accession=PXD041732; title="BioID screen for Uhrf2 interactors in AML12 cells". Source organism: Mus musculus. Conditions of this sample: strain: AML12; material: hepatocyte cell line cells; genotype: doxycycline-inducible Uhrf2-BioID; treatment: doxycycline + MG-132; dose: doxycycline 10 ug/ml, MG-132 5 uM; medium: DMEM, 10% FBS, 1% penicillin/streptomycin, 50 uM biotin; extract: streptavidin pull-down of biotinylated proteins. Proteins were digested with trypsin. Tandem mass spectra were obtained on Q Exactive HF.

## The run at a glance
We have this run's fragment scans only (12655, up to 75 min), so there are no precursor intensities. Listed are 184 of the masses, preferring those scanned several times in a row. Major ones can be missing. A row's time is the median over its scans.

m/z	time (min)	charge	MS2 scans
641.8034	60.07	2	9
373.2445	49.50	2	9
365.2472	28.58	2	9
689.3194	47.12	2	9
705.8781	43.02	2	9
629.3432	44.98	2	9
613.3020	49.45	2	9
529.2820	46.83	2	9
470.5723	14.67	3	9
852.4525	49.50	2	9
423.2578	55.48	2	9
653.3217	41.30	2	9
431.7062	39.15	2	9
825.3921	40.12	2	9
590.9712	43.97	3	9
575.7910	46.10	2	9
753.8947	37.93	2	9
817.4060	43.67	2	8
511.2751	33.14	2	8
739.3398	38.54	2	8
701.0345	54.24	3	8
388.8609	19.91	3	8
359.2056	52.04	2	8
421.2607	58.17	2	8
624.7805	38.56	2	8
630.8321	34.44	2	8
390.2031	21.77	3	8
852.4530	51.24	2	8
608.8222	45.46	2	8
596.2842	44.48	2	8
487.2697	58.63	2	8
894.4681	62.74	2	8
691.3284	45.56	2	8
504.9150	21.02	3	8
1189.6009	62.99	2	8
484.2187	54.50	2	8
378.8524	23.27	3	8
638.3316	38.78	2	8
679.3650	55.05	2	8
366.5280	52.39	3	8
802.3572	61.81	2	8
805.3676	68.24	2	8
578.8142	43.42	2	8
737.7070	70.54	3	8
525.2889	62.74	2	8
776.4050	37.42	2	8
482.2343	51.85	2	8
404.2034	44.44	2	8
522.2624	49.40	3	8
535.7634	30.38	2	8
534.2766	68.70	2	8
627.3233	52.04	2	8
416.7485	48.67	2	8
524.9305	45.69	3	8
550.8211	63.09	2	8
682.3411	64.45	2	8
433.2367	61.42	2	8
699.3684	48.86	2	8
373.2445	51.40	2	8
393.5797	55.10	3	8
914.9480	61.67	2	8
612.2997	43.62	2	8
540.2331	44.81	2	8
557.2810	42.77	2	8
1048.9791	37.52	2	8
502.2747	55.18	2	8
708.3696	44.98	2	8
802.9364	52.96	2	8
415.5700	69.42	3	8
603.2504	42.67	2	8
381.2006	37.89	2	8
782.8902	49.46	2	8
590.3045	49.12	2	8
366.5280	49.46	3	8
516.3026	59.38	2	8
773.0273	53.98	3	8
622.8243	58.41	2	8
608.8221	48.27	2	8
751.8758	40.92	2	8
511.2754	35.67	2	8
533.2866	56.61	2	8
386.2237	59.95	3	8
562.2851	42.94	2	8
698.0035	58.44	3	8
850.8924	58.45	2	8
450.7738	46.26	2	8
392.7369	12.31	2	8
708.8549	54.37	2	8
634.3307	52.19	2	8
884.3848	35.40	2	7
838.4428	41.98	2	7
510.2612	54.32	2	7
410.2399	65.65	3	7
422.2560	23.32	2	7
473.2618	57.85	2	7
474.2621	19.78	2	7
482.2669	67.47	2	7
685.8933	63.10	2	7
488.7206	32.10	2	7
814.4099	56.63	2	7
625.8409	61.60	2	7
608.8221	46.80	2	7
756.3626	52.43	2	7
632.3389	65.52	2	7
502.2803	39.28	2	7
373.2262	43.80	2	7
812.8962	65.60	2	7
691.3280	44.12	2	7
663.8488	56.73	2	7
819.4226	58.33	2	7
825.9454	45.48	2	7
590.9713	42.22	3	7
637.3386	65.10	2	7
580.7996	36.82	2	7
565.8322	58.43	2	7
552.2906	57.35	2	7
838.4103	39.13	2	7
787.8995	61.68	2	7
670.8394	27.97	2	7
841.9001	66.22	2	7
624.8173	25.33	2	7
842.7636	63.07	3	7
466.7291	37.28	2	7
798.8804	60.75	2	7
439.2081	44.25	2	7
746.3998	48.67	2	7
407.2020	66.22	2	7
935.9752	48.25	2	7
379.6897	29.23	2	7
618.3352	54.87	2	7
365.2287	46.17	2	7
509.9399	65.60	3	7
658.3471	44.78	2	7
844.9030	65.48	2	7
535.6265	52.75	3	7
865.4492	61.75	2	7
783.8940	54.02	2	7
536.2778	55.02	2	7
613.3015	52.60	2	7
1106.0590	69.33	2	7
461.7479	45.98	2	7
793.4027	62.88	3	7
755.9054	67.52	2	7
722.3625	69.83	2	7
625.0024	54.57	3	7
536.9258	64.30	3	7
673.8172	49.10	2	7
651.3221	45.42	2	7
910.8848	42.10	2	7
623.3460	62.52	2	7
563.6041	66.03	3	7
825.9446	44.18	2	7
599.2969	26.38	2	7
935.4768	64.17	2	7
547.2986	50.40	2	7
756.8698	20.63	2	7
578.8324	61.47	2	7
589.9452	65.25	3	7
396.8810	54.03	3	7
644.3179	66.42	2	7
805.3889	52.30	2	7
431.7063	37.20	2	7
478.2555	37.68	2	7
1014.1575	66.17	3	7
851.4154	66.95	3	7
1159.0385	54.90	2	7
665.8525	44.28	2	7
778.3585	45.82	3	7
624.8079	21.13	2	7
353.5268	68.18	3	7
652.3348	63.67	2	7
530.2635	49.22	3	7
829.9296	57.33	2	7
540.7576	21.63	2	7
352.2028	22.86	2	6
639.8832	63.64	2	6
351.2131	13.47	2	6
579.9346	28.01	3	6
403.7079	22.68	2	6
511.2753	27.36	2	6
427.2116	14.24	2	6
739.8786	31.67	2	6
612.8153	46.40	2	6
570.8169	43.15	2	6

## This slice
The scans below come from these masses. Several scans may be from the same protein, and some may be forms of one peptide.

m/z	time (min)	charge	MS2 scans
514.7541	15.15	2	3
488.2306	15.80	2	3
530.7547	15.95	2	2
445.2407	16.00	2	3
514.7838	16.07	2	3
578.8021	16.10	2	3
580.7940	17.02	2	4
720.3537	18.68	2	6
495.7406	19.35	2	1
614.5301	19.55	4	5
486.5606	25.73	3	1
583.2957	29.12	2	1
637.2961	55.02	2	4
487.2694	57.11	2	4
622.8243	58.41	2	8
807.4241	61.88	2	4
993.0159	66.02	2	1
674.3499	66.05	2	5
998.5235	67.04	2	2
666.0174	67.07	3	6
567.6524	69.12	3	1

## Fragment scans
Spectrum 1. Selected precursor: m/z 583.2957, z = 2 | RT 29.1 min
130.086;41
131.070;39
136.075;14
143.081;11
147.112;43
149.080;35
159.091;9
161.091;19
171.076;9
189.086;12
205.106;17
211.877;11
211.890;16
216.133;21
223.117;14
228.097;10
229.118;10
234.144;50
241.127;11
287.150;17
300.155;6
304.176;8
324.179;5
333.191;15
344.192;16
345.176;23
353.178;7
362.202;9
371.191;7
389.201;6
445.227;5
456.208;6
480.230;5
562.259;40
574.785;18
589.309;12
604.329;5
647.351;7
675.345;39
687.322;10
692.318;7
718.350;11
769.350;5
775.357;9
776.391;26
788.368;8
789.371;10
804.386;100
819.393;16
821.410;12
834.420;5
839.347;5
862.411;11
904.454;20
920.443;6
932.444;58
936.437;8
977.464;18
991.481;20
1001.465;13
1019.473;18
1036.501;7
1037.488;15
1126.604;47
Fragment assignments:
147.112: y1+
234.144: y2+
362.202: y3+
604.329: y5+
862.411: y7+
304.176: b2+
562.259: b4+
675.345: b5+
804.386: b6+
932.444: b7+
1019.473: b8+
130.086: y1-NH3+
216.133: y2-H2O+
344.192: y3-H2O+
345.176: y3-NH3+
287.150: b2-NH3+
1001.465: b8-H2O+
647.351: a5+
776.391: a6+
904.454: a7+
991.481: a8+
574.785: parent-NH3++
353.178: internal-LEQ-H2O
371.191: internal-LEQ
Putative peptide: FREELEQSK
Reliability: very high
Not ruled out: n/a

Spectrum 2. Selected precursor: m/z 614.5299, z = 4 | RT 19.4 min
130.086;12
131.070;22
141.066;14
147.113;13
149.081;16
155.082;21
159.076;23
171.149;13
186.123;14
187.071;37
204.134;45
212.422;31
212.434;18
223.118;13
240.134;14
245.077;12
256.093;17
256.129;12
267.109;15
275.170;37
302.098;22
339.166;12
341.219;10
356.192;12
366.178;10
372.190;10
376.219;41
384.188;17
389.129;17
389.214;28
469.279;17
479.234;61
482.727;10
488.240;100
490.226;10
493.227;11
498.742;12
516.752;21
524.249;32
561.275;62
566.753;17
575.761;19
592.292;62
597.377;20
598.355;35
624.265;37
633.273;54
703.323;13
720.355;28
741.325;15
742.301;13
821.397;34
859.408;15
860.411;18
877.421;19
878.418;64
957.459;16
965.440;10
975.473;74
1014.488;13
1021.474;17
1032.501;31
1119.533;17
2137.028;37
Fragment assignments:
147.113: y1+
204.134: y2+
275.170: y3+
376.219: y4+
592.292: y6+
720.355: y7+
821.397: y8+
878.418: y9+
975.473: y10+
488.240: y10++
1032.501: y11+
516.752: y11++
1119.533: y12+
524.249: b4+
877.421: b9+
482.727: b10++
1021.474: b11+
575.761: b12++
633.273: b13++
130.086: y1-NH3+
186.123: y2-H2O+
703.323: y7-NH3+
860.411: y9-H2O+
957.459: y10-H2O+
479.234: y10-H2O++
1014.488: y11-H2O+
240.134: b2-H2O+
366.178: b7-H2O++
859.408: b9-H2O+
566.753: b12-H2O++
624.265: b13-H2O++
141.066: internal-AS-H2O
155.082: internal-GP
159.076: internal-AS
187.071: internal-GE
245.077: internal-ED
256.129: internal-PGT
267.109: internal-EH
302.098: internal-GED
384.188: internal-PGTQ
389.129: internal-SGED
Putative peptide: EKEHPAGGASGEDASGPGTQSETAGK
Reliability: very high
Not ruled out: n/a

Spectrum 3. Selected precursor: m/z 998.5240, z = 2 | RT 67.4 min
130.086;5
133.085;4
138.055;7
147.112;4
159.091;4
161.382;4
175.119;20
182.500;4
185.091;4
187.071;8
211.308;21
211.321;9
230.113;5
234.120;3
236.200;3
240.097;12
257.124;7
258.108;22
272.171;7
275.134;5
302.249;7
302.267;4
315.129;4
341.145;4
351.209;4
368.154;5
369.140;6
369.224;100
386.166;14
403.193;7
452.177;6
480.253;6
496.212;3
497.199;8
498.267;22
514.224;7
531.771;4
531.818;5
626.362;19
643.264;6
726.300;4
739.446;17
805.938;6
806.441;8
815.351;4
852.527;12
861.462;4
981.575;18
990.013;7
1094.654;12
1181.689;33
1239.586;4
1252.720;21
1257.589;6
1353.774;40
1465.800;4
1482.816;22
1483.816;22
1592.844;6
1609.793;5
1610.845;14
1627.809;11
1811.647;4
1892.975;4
Fragment assignments:
175.119: y1+
272.171: y2+
369.224: y3+
498.267: y4+
626.362: y5+
739.446: y6+
852.527: y7+
981.575: y8+
1094.654: y9+
1181.689: y10+
1252.720: y11+
1353.774: y12+
1482.816: y13+
805.938: y14++
258.108: b3+
386.166: b4+
514.224: b5+
643.264: b6+
815.351: b8+
1257.589: b12+
1627.809: b15+
480.253: y4-H2O+
1465.800: y13-NH3+
861.462: y15-NH3++
240.097: b3-H2O+
368.154: b4-H2O+
369.140: b4-NH3+
496.212: b5-H2O+
497.199: b5-NH3+
726.300: b7-H2O+
1239.586: b12-H2O+
1609.793: b15-H2O+
230.113: a3+
990.013: parent-NH3++
187.071: internal-GE
257.124: internal-QQ
315.129: internal-GEQ
806.441: y14++ iso1
1483.816: y13+ iso1
Putative peptide: AGEQQETASLELLKEPPR
Reliability: very high
Not ruled out: n/a

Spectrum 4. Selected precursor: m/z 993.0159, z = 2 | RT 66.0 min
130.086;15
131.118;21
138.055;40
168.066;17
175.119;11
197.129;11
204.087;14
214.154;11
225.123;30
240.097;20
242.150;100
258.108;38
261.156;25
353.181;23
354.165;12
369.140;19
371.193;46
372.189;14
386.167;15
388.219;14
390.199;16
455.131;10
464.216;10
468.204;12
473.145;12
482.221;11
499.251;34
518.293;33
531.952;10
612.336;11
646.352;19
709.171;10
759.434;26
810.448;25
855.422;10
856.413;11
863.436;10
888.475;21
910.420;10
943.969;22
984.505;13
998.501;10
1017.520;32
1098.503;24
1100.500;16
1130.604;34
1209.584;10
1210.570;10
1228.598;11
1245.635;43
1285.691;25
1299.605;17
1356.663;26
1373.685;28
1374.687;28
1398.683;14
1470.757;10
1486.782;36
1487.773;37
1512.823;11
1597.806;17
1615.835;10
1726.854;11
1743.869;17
Fragment assignments:
261.156: y2+
390.199: y3+
518.293: y4+
646.352: y5+
759.434: y6+
888.475: y7+
1017.520: y8+
1130.604: y9+
1245.635: y10+
1373.685: y11+
1486.782: y12+
1743.869: y14+
242.150: b2+
371.193: b3+
499.251: b4+
612.336: b5+
855.422: b7+
130.086: y1-NH3+
372.189: y3-H2O+
1228.598: y10-NH3+
1356.663: y11-NH3+
1597.806: y13-NH3+
1726.854: y14-NH3+
863.436: y14-H2O++
225.123: b2-NH3+
353.181: b3-H2O+
354.165: b3-NH3+
482.221: b4-NH3+
214.154: a2+
984.505: parent-NH3++
240.097: internal-QE-H2O
258.108: internal-QE
386.167: internal-QEQ
1374.687: y11+ iso1
1487.773: y12+ iso1
Putative peptide: LQEQLQDLEELQKENK
Reliability: very high
Not ruled out: n/a

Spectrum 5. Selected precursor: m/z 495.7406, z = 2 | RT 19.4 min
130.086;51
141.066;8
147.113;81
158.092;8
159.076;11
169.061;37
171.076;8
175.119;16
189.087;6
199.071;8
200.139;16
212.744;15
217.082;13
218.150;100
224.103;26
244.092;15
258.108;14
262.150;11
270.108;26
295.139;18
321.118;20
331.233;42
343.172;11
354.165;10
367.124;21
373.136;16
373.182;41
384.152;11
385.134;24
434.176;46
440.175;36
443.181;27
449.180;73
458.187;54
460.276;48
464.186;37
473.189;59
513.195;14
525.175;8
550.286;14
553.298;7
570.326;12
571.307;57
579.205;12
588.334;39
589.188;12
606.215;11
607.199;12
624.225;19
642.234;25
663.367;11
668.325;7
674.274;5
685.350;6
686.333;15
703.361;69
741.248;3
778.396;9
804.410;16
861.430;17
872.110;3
Fragment assignments:
147.113: y1+
218.150: y2+
331.233: y3+
460.276: y4+
588.334: y5+
703.361: y6+
804.410: y7+
861.430: y8+
130.086: y1-NH3+
200.139: y2-H2O+
570.326: y5-H2O+
571.307: y5-NH3+
685.350: y6-H2O+
686.333: y6-NH3+
169.061: b2-H2O+
270.108: b3-H2O+
385.134: b4-H2O+
513.195: b5-H2O+
642.234: b6-H2O+
159.076: a2+
189.087: internal-TD-CO
199.071: internal-TD-H2O
217.082: internal-TD
244.092: internal-DQ
258.108: internal-QE
373.136: internal-DQE
Putative peptide: EGTDQELAK
Reliability: very high
Not ruled out: n/a

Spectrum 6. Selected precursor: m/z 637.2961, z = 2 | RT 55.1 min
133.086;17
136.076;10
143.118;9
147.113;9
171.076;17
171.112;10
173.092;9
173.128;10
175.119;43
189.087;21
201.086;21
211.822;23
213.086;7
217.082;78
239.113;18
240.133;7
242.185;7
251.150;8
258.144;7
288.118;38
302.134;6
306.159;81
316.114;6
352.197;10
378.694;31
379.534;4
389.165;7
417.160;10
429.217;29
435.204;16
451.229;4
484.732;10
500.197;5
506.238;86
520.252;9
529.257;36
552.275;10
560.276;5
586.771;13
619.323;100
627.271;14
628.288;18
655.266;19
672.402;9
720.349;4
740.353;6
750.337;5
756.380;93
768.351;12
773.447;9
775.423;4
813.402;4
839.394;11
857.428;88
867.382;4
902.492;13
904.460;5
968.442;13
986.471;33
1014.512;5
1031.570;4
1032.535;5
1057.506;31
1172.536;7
Fragment assignments:
175.119: y1+
306.159: y2+
435.204: y3+
506.238: y4+
619.323: y5+
756.380: y6+
378.694: y6++
857.428: y7+
429.217: y7++
986.471: y8+
1057.506: y9+
529.257: y9++
1172.536: y10+
586.771: y10++
217.082: b2+
288.118: b3+
417.160: b4+
655.266: b6+
768.351: b7+
839.394: b8+
484.732: y8-H2O++
520.252: y9-H2O++
500.197: b5-H2O+
750.337: b7-H2O+
189.087: a2+
389.165: a4+
627.271: a6+
740.353: a7+
628.288: parent-H2O++
173.092: internal-AE-CO
201.086: internal-AE
239.113: internal-TH
251.150: internal-HL
302.134: internal-AET
316.114: internal-DAE
352.197: internal-THL
451.229: internal-HLAE
Putative peptide: TDAETHLAEMR
Reliability: very high
Not ruled out: n/a

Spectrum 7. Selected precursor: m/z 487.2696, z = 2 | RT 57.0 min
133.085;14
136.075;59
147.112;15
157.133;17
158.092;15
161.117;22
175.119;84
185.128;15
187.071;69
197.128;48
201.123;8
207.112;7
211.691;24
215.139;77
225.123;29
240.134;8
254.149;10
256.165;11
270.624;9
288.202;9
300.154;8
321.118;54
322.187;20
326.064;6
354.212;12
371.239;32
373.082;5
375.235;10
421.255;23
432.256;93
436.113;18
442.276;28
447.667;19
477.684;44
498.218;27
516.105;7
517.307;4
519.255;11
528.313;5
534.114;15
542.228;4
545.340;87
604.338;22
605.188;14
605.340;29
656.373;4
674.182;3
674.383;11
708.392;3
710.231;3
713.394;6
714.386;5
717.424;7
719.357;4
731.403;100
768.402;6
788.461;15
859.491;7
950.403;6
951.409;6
Fragment assignments:
175.119: y1+
288.202: y2+
375.235: y3+
432.256: y4+
545.340: y5+
674.383: y6+
731.403: y7+
300.154: b3+
158.092: y1-NH3+
528.313: y5-NH3+
656.373: y6-H2O+
713.394: y7-H2O+
225.123: b2-H2O+
215.139: a2+
187.071: internal-GE
201.123: internal-SL
Putative peptide: ELGELGSLR
Reliability: very high
Not ruled out: n/a

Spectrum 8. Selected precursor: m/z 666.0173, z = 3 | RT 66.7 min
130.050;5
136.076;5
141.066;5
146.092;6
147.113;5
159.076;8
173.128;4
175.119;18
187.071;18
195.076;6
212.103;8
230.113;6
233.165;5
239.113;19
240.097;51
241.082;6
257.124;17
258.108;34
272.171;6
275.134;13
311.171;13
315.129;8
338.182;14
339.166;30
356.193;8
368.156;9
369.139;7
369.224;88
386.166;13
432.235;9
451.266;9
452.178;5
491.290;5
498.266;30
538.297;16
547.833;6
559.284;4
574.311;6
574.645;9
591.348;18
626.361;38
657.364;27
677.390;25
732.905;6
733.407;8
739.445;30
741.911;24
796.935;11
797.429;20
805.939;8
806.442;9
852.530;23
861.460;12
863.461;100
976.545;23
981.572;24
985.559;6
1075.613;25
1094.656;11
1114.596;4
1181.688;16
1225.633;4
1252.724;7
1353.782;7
The same neutral mass as scan 3, in a different charge state. Recurring here: scan 3's y6+, y7+, y8+, y9+, y10+, y11+, y12+ and y14++.
Fragment assignments:
175.119: y1+
272.171: y2+
369.224: y3+
498.266: y4+
626.361: y5+
739.445: y6+
852.530: y7+
981.572: y8+
491.290: y8++
1094.656: y9+
547.833: y9++
1181.688: y10+
591.348: y10++
1252.724: y11+
1353.782: y12+
677.390: y12++
741.911: y13++
805.939: y14++
258.108: b3+
386.166: b4+
732.905: y13-H2O++
796.935: y14-H2O++
797.429: y14-NH3++
861.460: y15-NH3++
240.097: b3-H2O+
368.156: b4-H2O+
369.139: b4-NH3+
230.113: a3+
141.066: internal-AS-H2O
159.076: internal-AS
187.071: internal-GE
257.124: internal-QQ
315.129: internal-GEQ
733.407: y13-H2O++ iso1
806.442: y14++ iso1
Putative peptide: AGEQQETASLELLKEPPR
Reliability: very high
Not ruled out: n/a

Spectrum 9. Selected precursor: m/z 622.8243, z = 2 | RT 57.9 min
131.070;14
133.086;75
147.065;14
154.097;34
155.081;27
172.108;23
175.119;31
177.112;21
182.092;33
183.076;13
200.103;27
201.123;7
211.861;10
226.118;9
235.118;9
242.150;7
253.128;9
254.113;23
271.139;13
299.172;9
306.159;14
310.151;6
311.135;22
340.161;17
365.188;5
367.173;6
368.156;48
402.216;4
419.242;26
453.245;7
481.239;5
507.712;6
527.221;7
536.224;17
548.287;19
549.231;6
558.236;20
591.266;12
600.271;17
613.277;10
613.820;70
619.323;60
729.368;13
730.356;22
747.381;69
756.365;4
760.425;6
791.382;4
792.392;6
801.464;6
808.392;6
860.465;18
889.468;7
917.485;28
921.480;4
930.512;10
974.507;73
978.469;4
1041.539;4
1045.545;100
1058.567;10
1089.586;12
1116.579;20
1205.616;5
Fragment assignments:
175.119: y1+
306.159: y2+
419.242: y3+
548.287: y4+
619.323: y5+
747.381: y6+
860.465: y7+
917.485: y8+
974.507: y9+
1045.545: y10+
1116.579: y11+
200.103: b2+
271.139: b3+
402.216: y3-NH3+
729.368: y6-H2O+
730.356: y6-NH3+
365.188: y6-H2O++
182.092: b2-H2O+
183.076: b2-NH3+
253.128: b3-H2O+
254.113: b3-NH3+
310.151: b4-H2O+
311.135: b4-NH3+
367.173: b5-H2O+
368.156: b5-NH3+
481.239: b6-NH3+
808.392: b9-H2O+
921.480: b10-H2O+
172.108: a2+
613.820: parent-H2O++
242.150: internal-LQ
299.172: internal-GLQ
Putative peptide: QAAGGLQAELMR
Reliability: very high
Not ruled out: n/a

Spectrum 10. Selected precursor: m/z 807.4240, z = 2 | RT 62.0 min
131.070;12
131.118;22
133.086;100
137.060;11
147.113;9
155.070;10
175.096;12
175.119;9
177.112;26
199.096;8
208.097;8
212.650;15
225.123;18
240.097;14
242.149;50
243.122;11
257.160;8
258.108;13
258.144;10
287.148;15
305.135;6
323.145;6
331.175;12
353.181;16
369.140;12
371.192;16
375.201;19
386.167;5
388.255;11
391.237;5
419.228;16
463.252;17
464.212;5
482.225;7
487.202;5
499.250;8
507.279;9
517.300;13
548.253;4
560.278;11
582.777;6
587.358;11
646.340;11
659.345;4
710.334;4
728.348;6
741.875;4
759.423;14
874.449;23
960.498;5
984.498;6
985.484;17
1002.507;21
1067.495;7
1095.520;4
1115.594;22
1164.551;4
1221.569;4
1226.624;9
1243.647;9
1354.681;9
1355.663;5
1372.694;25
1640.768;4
Against scan 4, this peptide measures about 371.18 Da lighter. Recurring here: scan 4's b2+, b3+ and b4+. Moved by the same mass: that scan's y4+ to 147.113 (y1+ here), y6+ to 388.255 (y3+ here), y7+ to 517.300 (y4+ here), y8+ to 646.340 (y5+ here), y9+ to 759.423 (y6+ here).
Fragment assignments:
147.113: y1+
388.255: y3+
517.300: y4+
646.340: y5+
759.423: y6+
874.449: y7+
1002.507: y8+
1115.594: y9+
1243.647: y10+
1372.694: y11+
242.149: b2+
371.192: b3+
499.250: b4+
257.160: y2-H2O+
258.144: y2-NH3+
984.498: y8-H2O+
985.484: y8-NH3+
1226.624: y10-NH3+
1354.681: y11-H2O+
1355.663: y11-NH3+
741.875: y12-H2O++
225.123: b2-NH3+
353.181: b3-H2O+
482.225: b4-NH3+
240.097: internal-QE-H2O
258.108: internal-QE
386.167: internal-QEQ
487.202: internal-DLEE
Putative peptide: LQEQLQDLEELQK
Reliability: very high
Not ruled out: n/a

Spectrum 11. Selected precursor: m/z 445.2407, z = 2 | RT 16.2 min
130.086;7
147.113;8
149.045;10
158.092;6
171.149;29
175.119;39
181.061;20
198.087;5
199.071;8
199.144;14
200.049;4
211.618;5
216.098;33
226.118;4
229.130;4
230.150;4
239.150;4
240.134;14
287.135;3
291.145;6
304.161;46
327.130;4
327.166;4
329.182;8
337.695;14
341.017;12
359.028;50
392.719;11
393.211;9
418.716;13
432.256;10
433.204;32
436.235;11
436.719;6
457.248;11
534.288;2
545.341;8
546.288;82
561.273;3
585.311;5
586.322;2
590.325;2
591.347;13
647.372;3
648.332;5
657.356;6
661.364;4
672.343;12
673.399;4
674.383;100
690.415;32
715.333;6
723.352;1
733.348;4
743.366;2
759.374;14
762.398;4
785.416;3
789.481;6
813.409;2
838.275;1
Fragment assignments:
175.119: y1+
304.161: y2+
433.204: y3+
546.288: y4+
674.383: y5+
337.695: y5++
216.098: b2+
586.322: b5+
158.092: y1-NH3+
287.135: y2-NH3+
657.356: y5-NH3+
329.182: y5-NH3++
785.416: y6-NH3+
392.719: y6-H2O++
393.211: y6-NH3++
198.087: b2-H2O+
199.071: b2-NH3+
327.166: b3-NH3+
436.235: parent-H2O++
Putative peptide: SQKLEER
Reliability: high
Not ruled out: n/a
Another precursor seems to contribute: MSSGAPQGR, 2+, precursor 445.71. Ions: y4+ 457.248, y6+ 585.311, y7+ 672.343, y8+ 759.374

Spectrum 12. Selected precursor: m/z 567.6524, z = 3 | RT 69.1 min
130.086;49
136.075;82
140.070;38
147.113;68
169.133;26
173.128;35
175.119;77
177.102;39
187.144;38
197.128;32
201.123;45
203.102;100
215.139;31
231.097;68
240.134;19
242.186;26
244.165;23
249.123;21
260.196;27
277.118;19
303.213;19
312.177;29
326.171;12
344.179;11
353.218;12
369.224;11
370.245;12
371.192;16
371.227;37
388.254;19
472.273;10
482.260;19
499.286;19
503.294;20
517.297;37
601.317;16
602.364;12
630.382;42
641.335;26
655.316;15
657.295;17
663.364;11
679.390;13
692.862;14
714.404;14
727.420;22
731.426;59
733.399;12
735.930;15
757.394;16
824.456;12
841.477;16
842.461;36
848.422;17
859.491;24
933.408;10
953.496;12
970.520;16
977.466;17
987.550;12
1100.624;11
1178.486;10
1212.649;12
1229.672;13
Fragment assignments:
147.113: y1+
260.196: y2+
388.254: y3+
517.297: y4+
630.382: y5+
731.426: y6+
859.491: y7+
987.550: y8+
1100.624: y9+
1229.672: y10+
679.390: y11++
735.930: y12++
231.097: b2+
344.179: b3+
472.273: b4+
601.317: b5+
714.404: b6+
842.461: b7+
970.520: b8+
130.086: y1-NH3+
242.186: y2-H2O+
370.245: y3-H2O+
371.227: y3-NH3+
499.286: y4-H2O+
841.477: y7-H2O+
1212.649: y10-NH3+
727.420: y12-NH3++
326.171: b3-H2O+
824.456: b7-H2O+
953.496: b8-NH3+
203.102: a2+
187.144: internal-TL-CO
197.128: internal-TL-H2O
215.139: internal-TL
371.192: internal-ELQ
Putative peptide: TELKELQQTLEQLK
Reliability: very high
Not ruled out: n/a

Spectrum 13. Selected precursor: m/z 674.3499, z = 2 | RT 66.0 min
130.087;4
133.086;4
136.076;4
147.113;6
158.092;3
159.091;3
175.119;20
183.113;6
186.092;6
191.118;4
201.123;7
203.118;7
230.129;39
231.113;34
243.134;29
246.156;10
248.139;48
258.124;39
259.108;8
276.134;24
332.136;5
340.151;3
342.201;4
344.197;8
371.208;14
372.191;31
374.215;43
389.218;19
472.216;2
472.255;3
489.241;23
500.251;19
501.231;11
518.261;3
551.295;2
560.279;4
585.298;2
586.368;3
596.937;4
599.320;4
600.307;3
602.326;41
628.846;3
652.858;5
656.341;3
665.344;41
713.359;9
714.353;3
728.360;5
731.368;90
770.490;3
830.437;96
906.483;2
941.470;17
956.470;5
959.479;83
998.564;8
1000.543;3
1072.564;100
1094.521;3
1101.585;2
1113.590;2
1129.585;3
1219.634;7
Fragment assignments:
175.119: y1+
246.156: y2+
374.215: y3+
489.241: y4+
602.326: y5+
731.368: y6+
830.437: y7+
959.479: y8+
1072.564: y9+
1219.634: y10+
276.134: b2+
389.218: b3+
518.261: b4+
158.092: y1-NH3+
472.216: y4-NH3+
585.298: y5-NH3+
713.359: y6-H2O+
941.470: y8-H2O+
258.124: b2-H2O+
259.108: b2-NH3+
371.208: b3-H2O+
372.191: b3-NH3+
500.251: b4-H2O+
501.231: b4-NH3+
599.320: b5-H2O+
600.307: b5-NH3+
728.360: b6-H2O+
956.470: b8-H2O+
248.139: a2+
665.344: parent-H2O++
243.134: internal-LE
342.201: internal-LEV
Putative peptide: QFLEVELDQAR
Reliability: very high
Not ruled out: n/a

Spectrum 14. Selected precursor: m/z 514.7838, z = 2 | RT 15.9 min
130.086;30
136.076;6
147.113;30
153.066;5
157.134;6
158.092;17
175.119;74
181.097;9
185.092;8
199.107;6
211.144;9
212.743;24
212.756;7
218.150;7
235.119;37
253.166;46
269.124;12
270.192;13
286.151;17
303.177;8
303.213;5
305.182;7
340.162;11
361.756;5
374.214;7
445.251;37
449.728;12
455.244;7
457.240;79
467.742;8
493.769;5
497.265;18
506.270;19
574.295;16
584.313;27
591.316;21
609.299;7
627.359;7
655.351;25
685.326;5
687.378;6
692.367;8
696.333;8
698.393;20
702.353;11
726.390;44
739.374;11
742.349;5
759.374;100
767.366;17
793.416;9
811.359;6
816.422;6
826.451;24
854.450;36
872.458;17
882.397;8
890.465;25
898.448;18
Fragment assignments:
175.119: y1+
303.177: y2+
374.214: y3+
445.251: y4+
574.295: y5+
702.353: y6+
759.374: y7+
270.192: b2+
584.313: b5+
655.351: b6+
726.390: b7+
854.450: b8+
158.092: y1-NH3+
286.151: y2-NH3+
685.326: y6-NH3+
742.349: y7-NH3+
898.448: y8-NH3+
449.728: y8-NH3++
253.166: b2-NH3+
627.359: a6+
698.393: a7+
826.451: a8+
506.270: parent-NH3++
Putative peptide: LRGQEAAQR
Reliability: very high
Not ruled out: n/a

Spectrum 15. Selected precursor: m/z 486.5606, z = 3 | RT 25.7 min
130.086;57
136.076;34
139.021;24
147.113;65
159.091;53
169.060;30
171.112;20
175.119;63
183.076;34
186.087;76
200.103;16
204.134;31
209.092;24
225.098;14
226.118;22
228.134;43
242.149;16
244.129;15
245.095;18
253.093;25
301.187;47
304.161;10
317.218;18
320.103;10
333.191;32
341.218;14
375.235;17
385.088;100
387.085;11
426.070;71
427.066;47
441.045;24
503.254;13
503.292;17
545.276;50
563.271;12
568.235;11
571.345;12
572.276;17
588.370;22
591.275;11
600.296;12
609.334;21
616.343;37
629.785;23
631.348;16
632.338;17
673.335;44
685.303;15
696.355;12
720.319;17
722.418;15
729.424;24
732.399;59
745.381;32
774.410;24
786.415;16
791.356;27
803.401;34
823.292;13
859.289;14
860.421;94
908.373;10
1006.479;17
Fragment assignments:
147.113: y1+
333.191: y2+
591.275: y4+
720.319: y5+
791.356: y6+
1006.479: y8+
572.276: y9++
629.785: y10++
200.103: b2+
130.086: y1-NH3+
563.271: y9-H2O++
685.303: y11-NH3++
183.076: b2-NH3+
159.091: immonium W
Putative peptide: AQDHSKAEEEWK
Reliability: very high
Not ruled out: n/a
Another precursor seems to contribute: GQIGAPM[+15.9949]PGK, 2+, precursor 486.25. Ions: b2+ 186.087, y2+ 204.134, y3+ 301.187, y5+ 545.276, y7+ 673.335, y8+ 786.415

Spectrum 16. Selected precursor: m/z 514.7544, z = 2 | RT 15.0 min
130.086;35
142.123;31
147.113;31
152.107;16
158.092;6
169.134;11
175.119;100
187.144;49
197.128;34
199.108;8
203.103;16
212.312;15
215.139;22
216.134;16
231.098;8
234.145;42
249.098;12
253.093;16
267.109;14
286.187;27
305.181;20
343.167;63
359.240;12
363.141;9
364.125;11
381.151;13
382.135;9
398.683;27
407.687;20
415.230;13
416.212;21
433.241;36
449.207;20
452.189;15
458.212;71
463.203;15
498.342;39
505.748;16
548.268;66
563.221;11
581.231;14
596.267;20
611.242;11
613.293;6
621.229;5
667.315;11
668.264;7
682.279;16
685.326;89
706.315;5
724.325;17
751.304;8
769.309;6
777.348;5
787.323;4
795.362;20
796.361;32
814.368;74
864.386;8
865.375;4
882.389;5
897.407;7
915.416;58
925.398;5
Fragment assignments:
147.113: y1+
234.145: y2+
305.181: y3+
433.241: y4+
548.268: y5+
685.326: y6+
343.167: y6++
814.368: y7+
407.687: y7++
915.416: y8+
458.212: y8++
215.139: b2+
596.267: b5+
724.325: b6+
795.362: b7+
882.389: b8+
130.086: y1-NH3+
216.134: y2-H2O+
415.230: y4-H2O+
416.212: y4-NH3+
667.315: y6-H2O+
796.361: y7-H2O+
398.683: y7-H2O++
897.407: y8-H2O+
449.207: y8-H2O++
197.128: b2-H2O+
706.315: b6-H2O+
777.348: b7-H2O+
864.386: b8-H2O+
865.375: b8-NH3+
187.144: a2+
505.748: parent-H2O++
203.103: internal-TE-CO
231.098: internal-TE
249.098: internal-EH-H2O
253.093: internal-HD
267.109: internal-EH
364.125: internal-EHD-H2O
381.151: internal-HDQ
382.135: internal-EHD
452.189: internal-HDQA
Putative peptide: LTEHDQASK
Reliability: very high
Not ruled out: n/a

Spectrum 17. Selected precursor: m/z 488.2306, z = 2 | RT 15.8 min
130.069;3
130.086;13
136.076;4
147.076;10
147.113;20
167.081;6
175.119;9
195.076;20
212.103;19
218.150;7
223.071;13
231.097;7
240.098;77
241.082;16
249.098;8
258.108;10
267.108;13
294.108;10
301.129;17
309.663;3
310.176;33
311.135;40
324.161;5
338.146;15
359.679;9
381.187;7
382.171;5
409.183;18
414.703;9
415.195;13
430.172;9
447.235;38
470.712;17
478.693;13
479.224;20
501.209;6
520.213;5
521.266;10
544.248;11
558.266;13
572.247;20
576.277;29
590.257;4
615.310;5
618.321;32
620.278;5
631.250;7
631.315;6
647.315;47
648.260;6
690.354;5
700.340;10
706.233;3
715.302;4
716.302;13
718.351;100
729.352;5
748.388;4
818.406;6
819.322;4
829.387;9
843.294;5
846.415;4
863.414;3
Fragment assignments:
147.113: y1+
310.176: y2+
447.235: y3+
576.277: y4+
647.315: y5+
324.161: y5++
718.351: y6+
359.679: y6++
846.415: y7+
258.108: b2+
130.086: y1-NH3+
558.266: y4-H2O+
700.340: y6-H2O+
829.387: y7-NH3+
414.703: y7-H2O++
415.195: y7-NH3++
240.098: b2-H2O+
241.082: b2-NH3+
311.135: b3-H2O+
382.171: b4-H2O+
479.224: parent-H2O++
249.098: internal-EH-H2O
267.108: internal-EH
301.129: internal-HY
338.146: internal-AEH
409.183: internal-AAEH
430.172: internal-EHY
501.209: internal-AEHY
136.076: immonium Y
Putative peptide: EQAAEHYK
Reliability: very high
Not ruled out: n/a

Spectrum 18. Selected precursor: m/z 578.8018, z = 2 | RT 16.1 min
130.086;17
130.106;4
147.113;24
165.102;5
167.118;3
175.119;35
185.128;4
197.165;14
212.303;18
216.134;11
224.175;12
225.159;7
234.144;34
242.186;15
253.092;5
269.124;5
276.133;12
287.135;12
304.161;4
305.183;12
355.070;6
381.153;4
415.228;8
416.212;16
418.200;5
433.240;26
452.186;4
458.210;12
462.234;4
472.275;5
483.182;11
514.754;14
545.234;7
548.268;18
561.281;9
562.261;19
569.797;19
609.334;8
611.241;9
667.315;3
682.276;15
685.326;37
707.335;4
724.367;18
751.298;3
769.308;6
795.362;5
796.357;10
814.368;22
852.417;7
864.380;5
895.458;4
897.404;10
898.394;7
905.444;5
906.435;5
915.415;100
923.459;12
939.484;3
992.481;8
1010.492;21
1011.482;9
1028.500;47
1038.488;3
Compared with scan 16, the neutral mass is about 128.09 Da heavier. Shared peaks include that scan's y2+, y3+, y4+, y5+, y6+, y7+, y8+ and y8++. Shifted by that mass: scan 16's b5+ to 724.367 (b6+ here), b6+ to 852.417 (b7+ here), b7+ to 923.459 (b8+ here), b8+ to 1010.492 (b9+ here).
Fragment assignments:
147.113: y1+
234.144: y2+
305.183: y3+
433.240: y4+
548.268: y5+
685.326: y6+
814.368: y7+
915.415: y8+
458.210: y8++
1028.500: y9+
514.754: y9++
242.186: b2+
472.275: b4+
609.334: b5+
724.367: b6+
852.417: b7+
923.459: b8+
462.234: b8++
1010.492: b9+
130.086: y1-NH3+
216.134: y2-H2O+
415.228: y4-H2O+
416.212: y4-NH3+
667.315: y6-H2O+
796.357: y7-H2O+
897.404: y8-H2O+
898.394: y8-NH3+
1011.482: y9-NH3+
224.175: b2-H2O+
225.159: b2-NH3+
707.335: b6-NH3+
418.200: b7-NH3++
905.444: b8-H2O+
906.435: b8-NH3+
992.481: b9-H2O+
895.458: a8+
569.797: parent-H2O++
253.092: internal-HD
269.124: internal-QAS-H2O
287.135: internal-QAS
381.153: internal-HDQ
452.186: internal-HDQA
483.182: internal-TEHD
Putative peptide: KLTEHDQASK
Reliability: very high
Not ruled out: n/a

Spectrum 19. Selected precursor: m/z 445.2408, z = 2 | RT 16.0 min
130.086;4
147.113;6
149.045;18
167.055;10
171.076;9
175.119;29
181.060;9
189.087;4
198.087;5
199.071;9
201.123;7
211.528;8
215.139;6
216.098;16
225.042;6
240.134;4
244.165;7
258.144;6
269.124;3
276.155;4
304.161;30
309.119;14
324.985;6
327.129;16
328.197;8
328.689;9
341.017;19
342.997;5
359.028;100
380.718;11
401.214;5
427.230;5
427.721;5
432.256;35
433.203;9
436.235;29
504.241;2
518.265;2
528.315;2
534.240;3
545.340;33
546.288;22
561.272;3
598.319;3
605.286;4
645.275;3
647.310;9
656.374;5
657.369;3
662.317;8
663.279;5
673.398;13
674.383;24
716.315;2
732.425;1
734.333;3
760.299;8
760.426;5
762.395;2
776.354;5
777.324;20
Fragment assignments:
175.119: y1+
304.161: y2+
432.256: y3+
545.340: y4+
673.398: y5+
760.426: y6+
380.718: y6++
528.315: y4-NH3+
656.374: y5-NH3+
328.197: y5-H2O++
328.689: y5-NH3++
199.071: b2-H2O+
327.129: b3-H2O+
189.087: a2+
436.235: parent-H2O++
Putative peptide: ESQLKER
Reliability: high
Not ruled out: SQKLEER [very low]

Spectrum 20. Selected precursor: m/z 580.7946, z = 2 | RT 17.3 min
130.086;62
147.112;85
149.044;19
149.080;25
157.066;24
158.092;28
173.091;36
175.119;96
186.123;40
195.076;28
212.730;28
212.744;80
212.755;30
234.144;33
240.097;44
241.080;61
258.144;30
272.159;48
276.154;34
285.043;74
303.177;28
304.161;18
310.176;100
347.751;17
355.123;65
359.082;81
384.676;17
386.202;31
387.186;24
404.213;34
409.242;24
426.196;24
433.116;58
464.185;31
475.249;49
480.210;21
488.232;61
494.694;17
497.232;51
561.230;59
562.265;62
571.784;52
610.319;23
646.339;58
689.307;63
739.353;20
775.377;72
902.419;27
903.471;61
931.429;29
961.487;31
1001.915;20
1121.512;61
Fragment assignments:
147.112: y1+
276.154: y2+
404.213: y3+
646.339: y5+
775.377: y6+
903.471: y7+
386.202: b3+
130.086: y1-NH3+
258.144: y2-H2O+
387.186: y3-NH3+
240.097: b2-H2O+
241.080: b2-NH3+
497.232: b4-H2O+
610.319: b5-H2O+
739.353: b6-H2O+
571.784: parent-H2O++
Putative peptide: EQKELEQEK
Reliability: very high
Not ruled out: n/a

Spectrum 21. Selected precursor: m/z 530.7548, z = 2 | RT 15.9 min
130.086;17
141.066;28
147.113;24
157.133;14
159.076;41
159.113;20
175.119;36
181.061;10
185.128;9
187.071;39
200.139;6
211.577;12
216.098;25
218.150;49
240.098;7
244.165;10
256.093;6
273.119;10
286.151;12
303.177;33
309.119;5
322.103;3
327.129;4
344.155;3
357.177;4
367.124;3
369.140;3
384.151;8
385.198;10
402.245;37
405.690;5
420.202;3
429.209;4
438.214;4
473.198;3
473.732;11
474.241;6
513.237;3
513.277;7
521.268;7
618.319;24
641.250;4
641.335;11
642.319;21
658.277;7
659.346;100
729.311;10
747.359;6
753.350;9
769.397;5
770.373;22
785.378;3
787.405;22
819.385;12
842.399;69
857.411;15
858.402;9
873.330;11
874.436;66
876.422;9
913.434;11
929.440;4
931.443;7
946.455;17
Fragment assignments:
175.119: y1+
303.177: y2+
402.245: y3+
659.346: y5+
787.405: y6+
874.436: y7+
187.071: b2+
286.151: y2-NH3+
513.277: y4-H2O+
641.335: y5-H2O+
642.319: y5-NH3+
769.397: y6-H2O+
770.373: y6-NH3+
385.198: y6-H2O++
857.411: y7-NH3+
429.209: y7-NH3++
256.093: b3-H2O+
384.151: b4-H2O+
641.250: b6-H2O+
159.076: a2+
216.098: internal-SQ
344.155: internal-SQQ
357.177: internal-QEV
473.198: internal-ESQQ
Putative peptide: GESQQEVQR
Reliability: very high
Not ruled out: n/a
Another precursor seems to contribute: LAQEREDAK, 2+, precursor 530.28. Ions: y1+ 147.113, b2+ 185.128, y2+ 218.150, y5+ 618.319, y6+ 747.359, b7+ 842.399, b8+ 913.434, y8+ 946.455

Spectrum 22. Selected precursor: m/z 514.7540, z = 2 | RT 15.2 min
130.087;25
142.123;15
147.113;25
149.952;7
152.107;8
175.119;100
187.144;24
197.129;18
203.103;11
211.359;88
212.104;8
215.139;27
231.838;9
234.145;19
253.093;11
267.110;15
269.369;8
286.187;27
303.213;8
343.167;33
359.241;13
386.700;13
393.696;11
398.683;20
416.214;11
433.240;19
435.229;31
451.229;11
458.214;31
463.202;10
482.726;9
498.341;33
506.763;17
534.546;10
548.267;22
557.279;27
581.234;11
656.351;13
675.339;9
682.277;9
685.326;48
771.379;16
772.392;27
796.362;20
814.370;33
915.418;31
The same precursor as scan 16 and at about the same time. Shared peaks include that scan's y2+, y4+, y5+, y6+, y6++, y7+, y8+ and y8++.
Fragment assignments:
147.113: y1+
234.145: y2+
433.240: y4+
548.267: y5+
685.326: y6+
343.167: y6++
814.370: y7+
915.418: y8+
458.214: y8++
215.139: b2+
130.087: y1-NH3+
416.214: y4-NH3+
796.362: y7-H2O+
398.683: y7-H2O++
197.129: b2-H2O+
187.144: a2+
253.093: internal-HD
267.110: internal-EH
Putative peptide: LTEHDQASK
Reliability: very high
Not ruled out: n/a

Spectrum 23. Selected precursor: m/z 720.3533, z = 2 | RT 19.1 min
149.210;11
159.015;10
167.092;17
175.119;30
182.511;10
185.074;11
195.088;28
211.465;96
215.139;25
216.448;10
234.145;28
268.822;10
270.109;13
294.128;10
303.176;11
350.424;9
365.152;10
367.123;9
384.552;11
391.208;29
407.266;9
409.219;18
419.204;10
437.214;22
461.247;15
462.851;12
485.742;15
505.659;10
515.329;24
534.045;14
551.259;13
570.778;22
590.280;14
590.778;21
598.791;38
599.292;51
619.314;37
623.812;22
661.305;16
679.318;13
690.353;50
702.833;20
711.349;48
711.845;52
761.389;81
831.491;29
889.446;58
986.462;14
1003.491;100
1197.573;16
Fragment assignments:
175.119: y1+
303.176: y2+
461.247: y4+
619.314: y6+
690.353: y7+
761.389: y8+
889.446: y9+
1003.491: y10+
570.778: y11++
1197.573: y12+
599.292: y12++
437.214: b4+
551.259: b5+
679.318: b6+
986.462: y10-NH3+
590.280: y12-H2O++
590.778: y12-NH3++
419.204: b4-H2O+
661.305: b6-H2O+
215.139: a2+
409.219: a4+
711.349: parent-H2O++
711.845: parent-NH3++
167.092: internal-GH-CO
195.088: internal-GH
Putative peptide: ELGHNQAASASAQR
Reliability: very high
Not ruled out: n/a

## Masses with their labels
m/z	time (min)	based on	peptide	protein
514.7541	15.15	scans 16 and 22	LTEHDQASK	Numa1
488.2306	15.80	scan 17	EQAAEHYK	Numa1
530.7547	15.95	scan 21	GESQQEVQR	Numa1
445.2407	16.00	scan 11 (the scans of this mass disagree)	SQKLEER	Numa1
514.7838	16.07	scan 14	LRGQEAAQR	Numa1
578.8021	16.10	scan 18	KLTEHDQASK	Numa1
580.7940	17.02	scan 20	EQKELEQEK	Numa1
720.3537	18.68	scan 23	ELGHNQAASASAQR	Numa1
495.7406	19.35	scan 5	EGTDQELAK	Numa1
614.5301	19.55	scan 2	EKEHPAGGASGEDASGPGTQSETAGK	Numa1
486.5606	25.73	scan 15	AQDHSKAEEEWK	Numa1
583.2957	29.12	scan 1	FREELEQSK	Numa1
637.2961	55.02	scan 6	TDAETHLAEMR	Numa1
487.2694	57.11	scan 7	ELGELGSLR	Numa1
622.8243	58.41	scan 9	QAAGGLQAELMR	Numa1
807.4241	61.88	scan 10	LQEQLQDLEELQK	Numa1
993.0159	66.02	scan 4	LQEQLQDLEELQKENK	Numa1
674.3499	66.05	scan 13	QFLEVELDQAR	Numa1
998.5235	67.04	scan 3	AGEQQETASLELLKEPPR	Numa1
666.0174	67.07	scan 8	AGEQQETASLELLKEPPR	Numa1
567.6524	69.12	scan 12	TELKELQQTLEQLK	Numa1

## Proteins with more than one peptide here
- Scans 1, 2, 3, 4, 5, 6, 7, 8, 9, 10, 11, 12, 13, 14, 15, 16, 17, 18, 20, 21, 22 and 23: 20 peptides of Nuclear mitotic apparatus protein 1 (Numa1, E9Q7G0). These scans cover residues 747-755, 913-930, 1047-1078, 1085-1110, 1173-1186, 1195-1206, 1258-1264, 1377-1397, 1401-1409, 1459-1469, 1481-1491, 1539-1548, 1562-1570, 1586-1593 and 1613-1628 of its 2094 residues.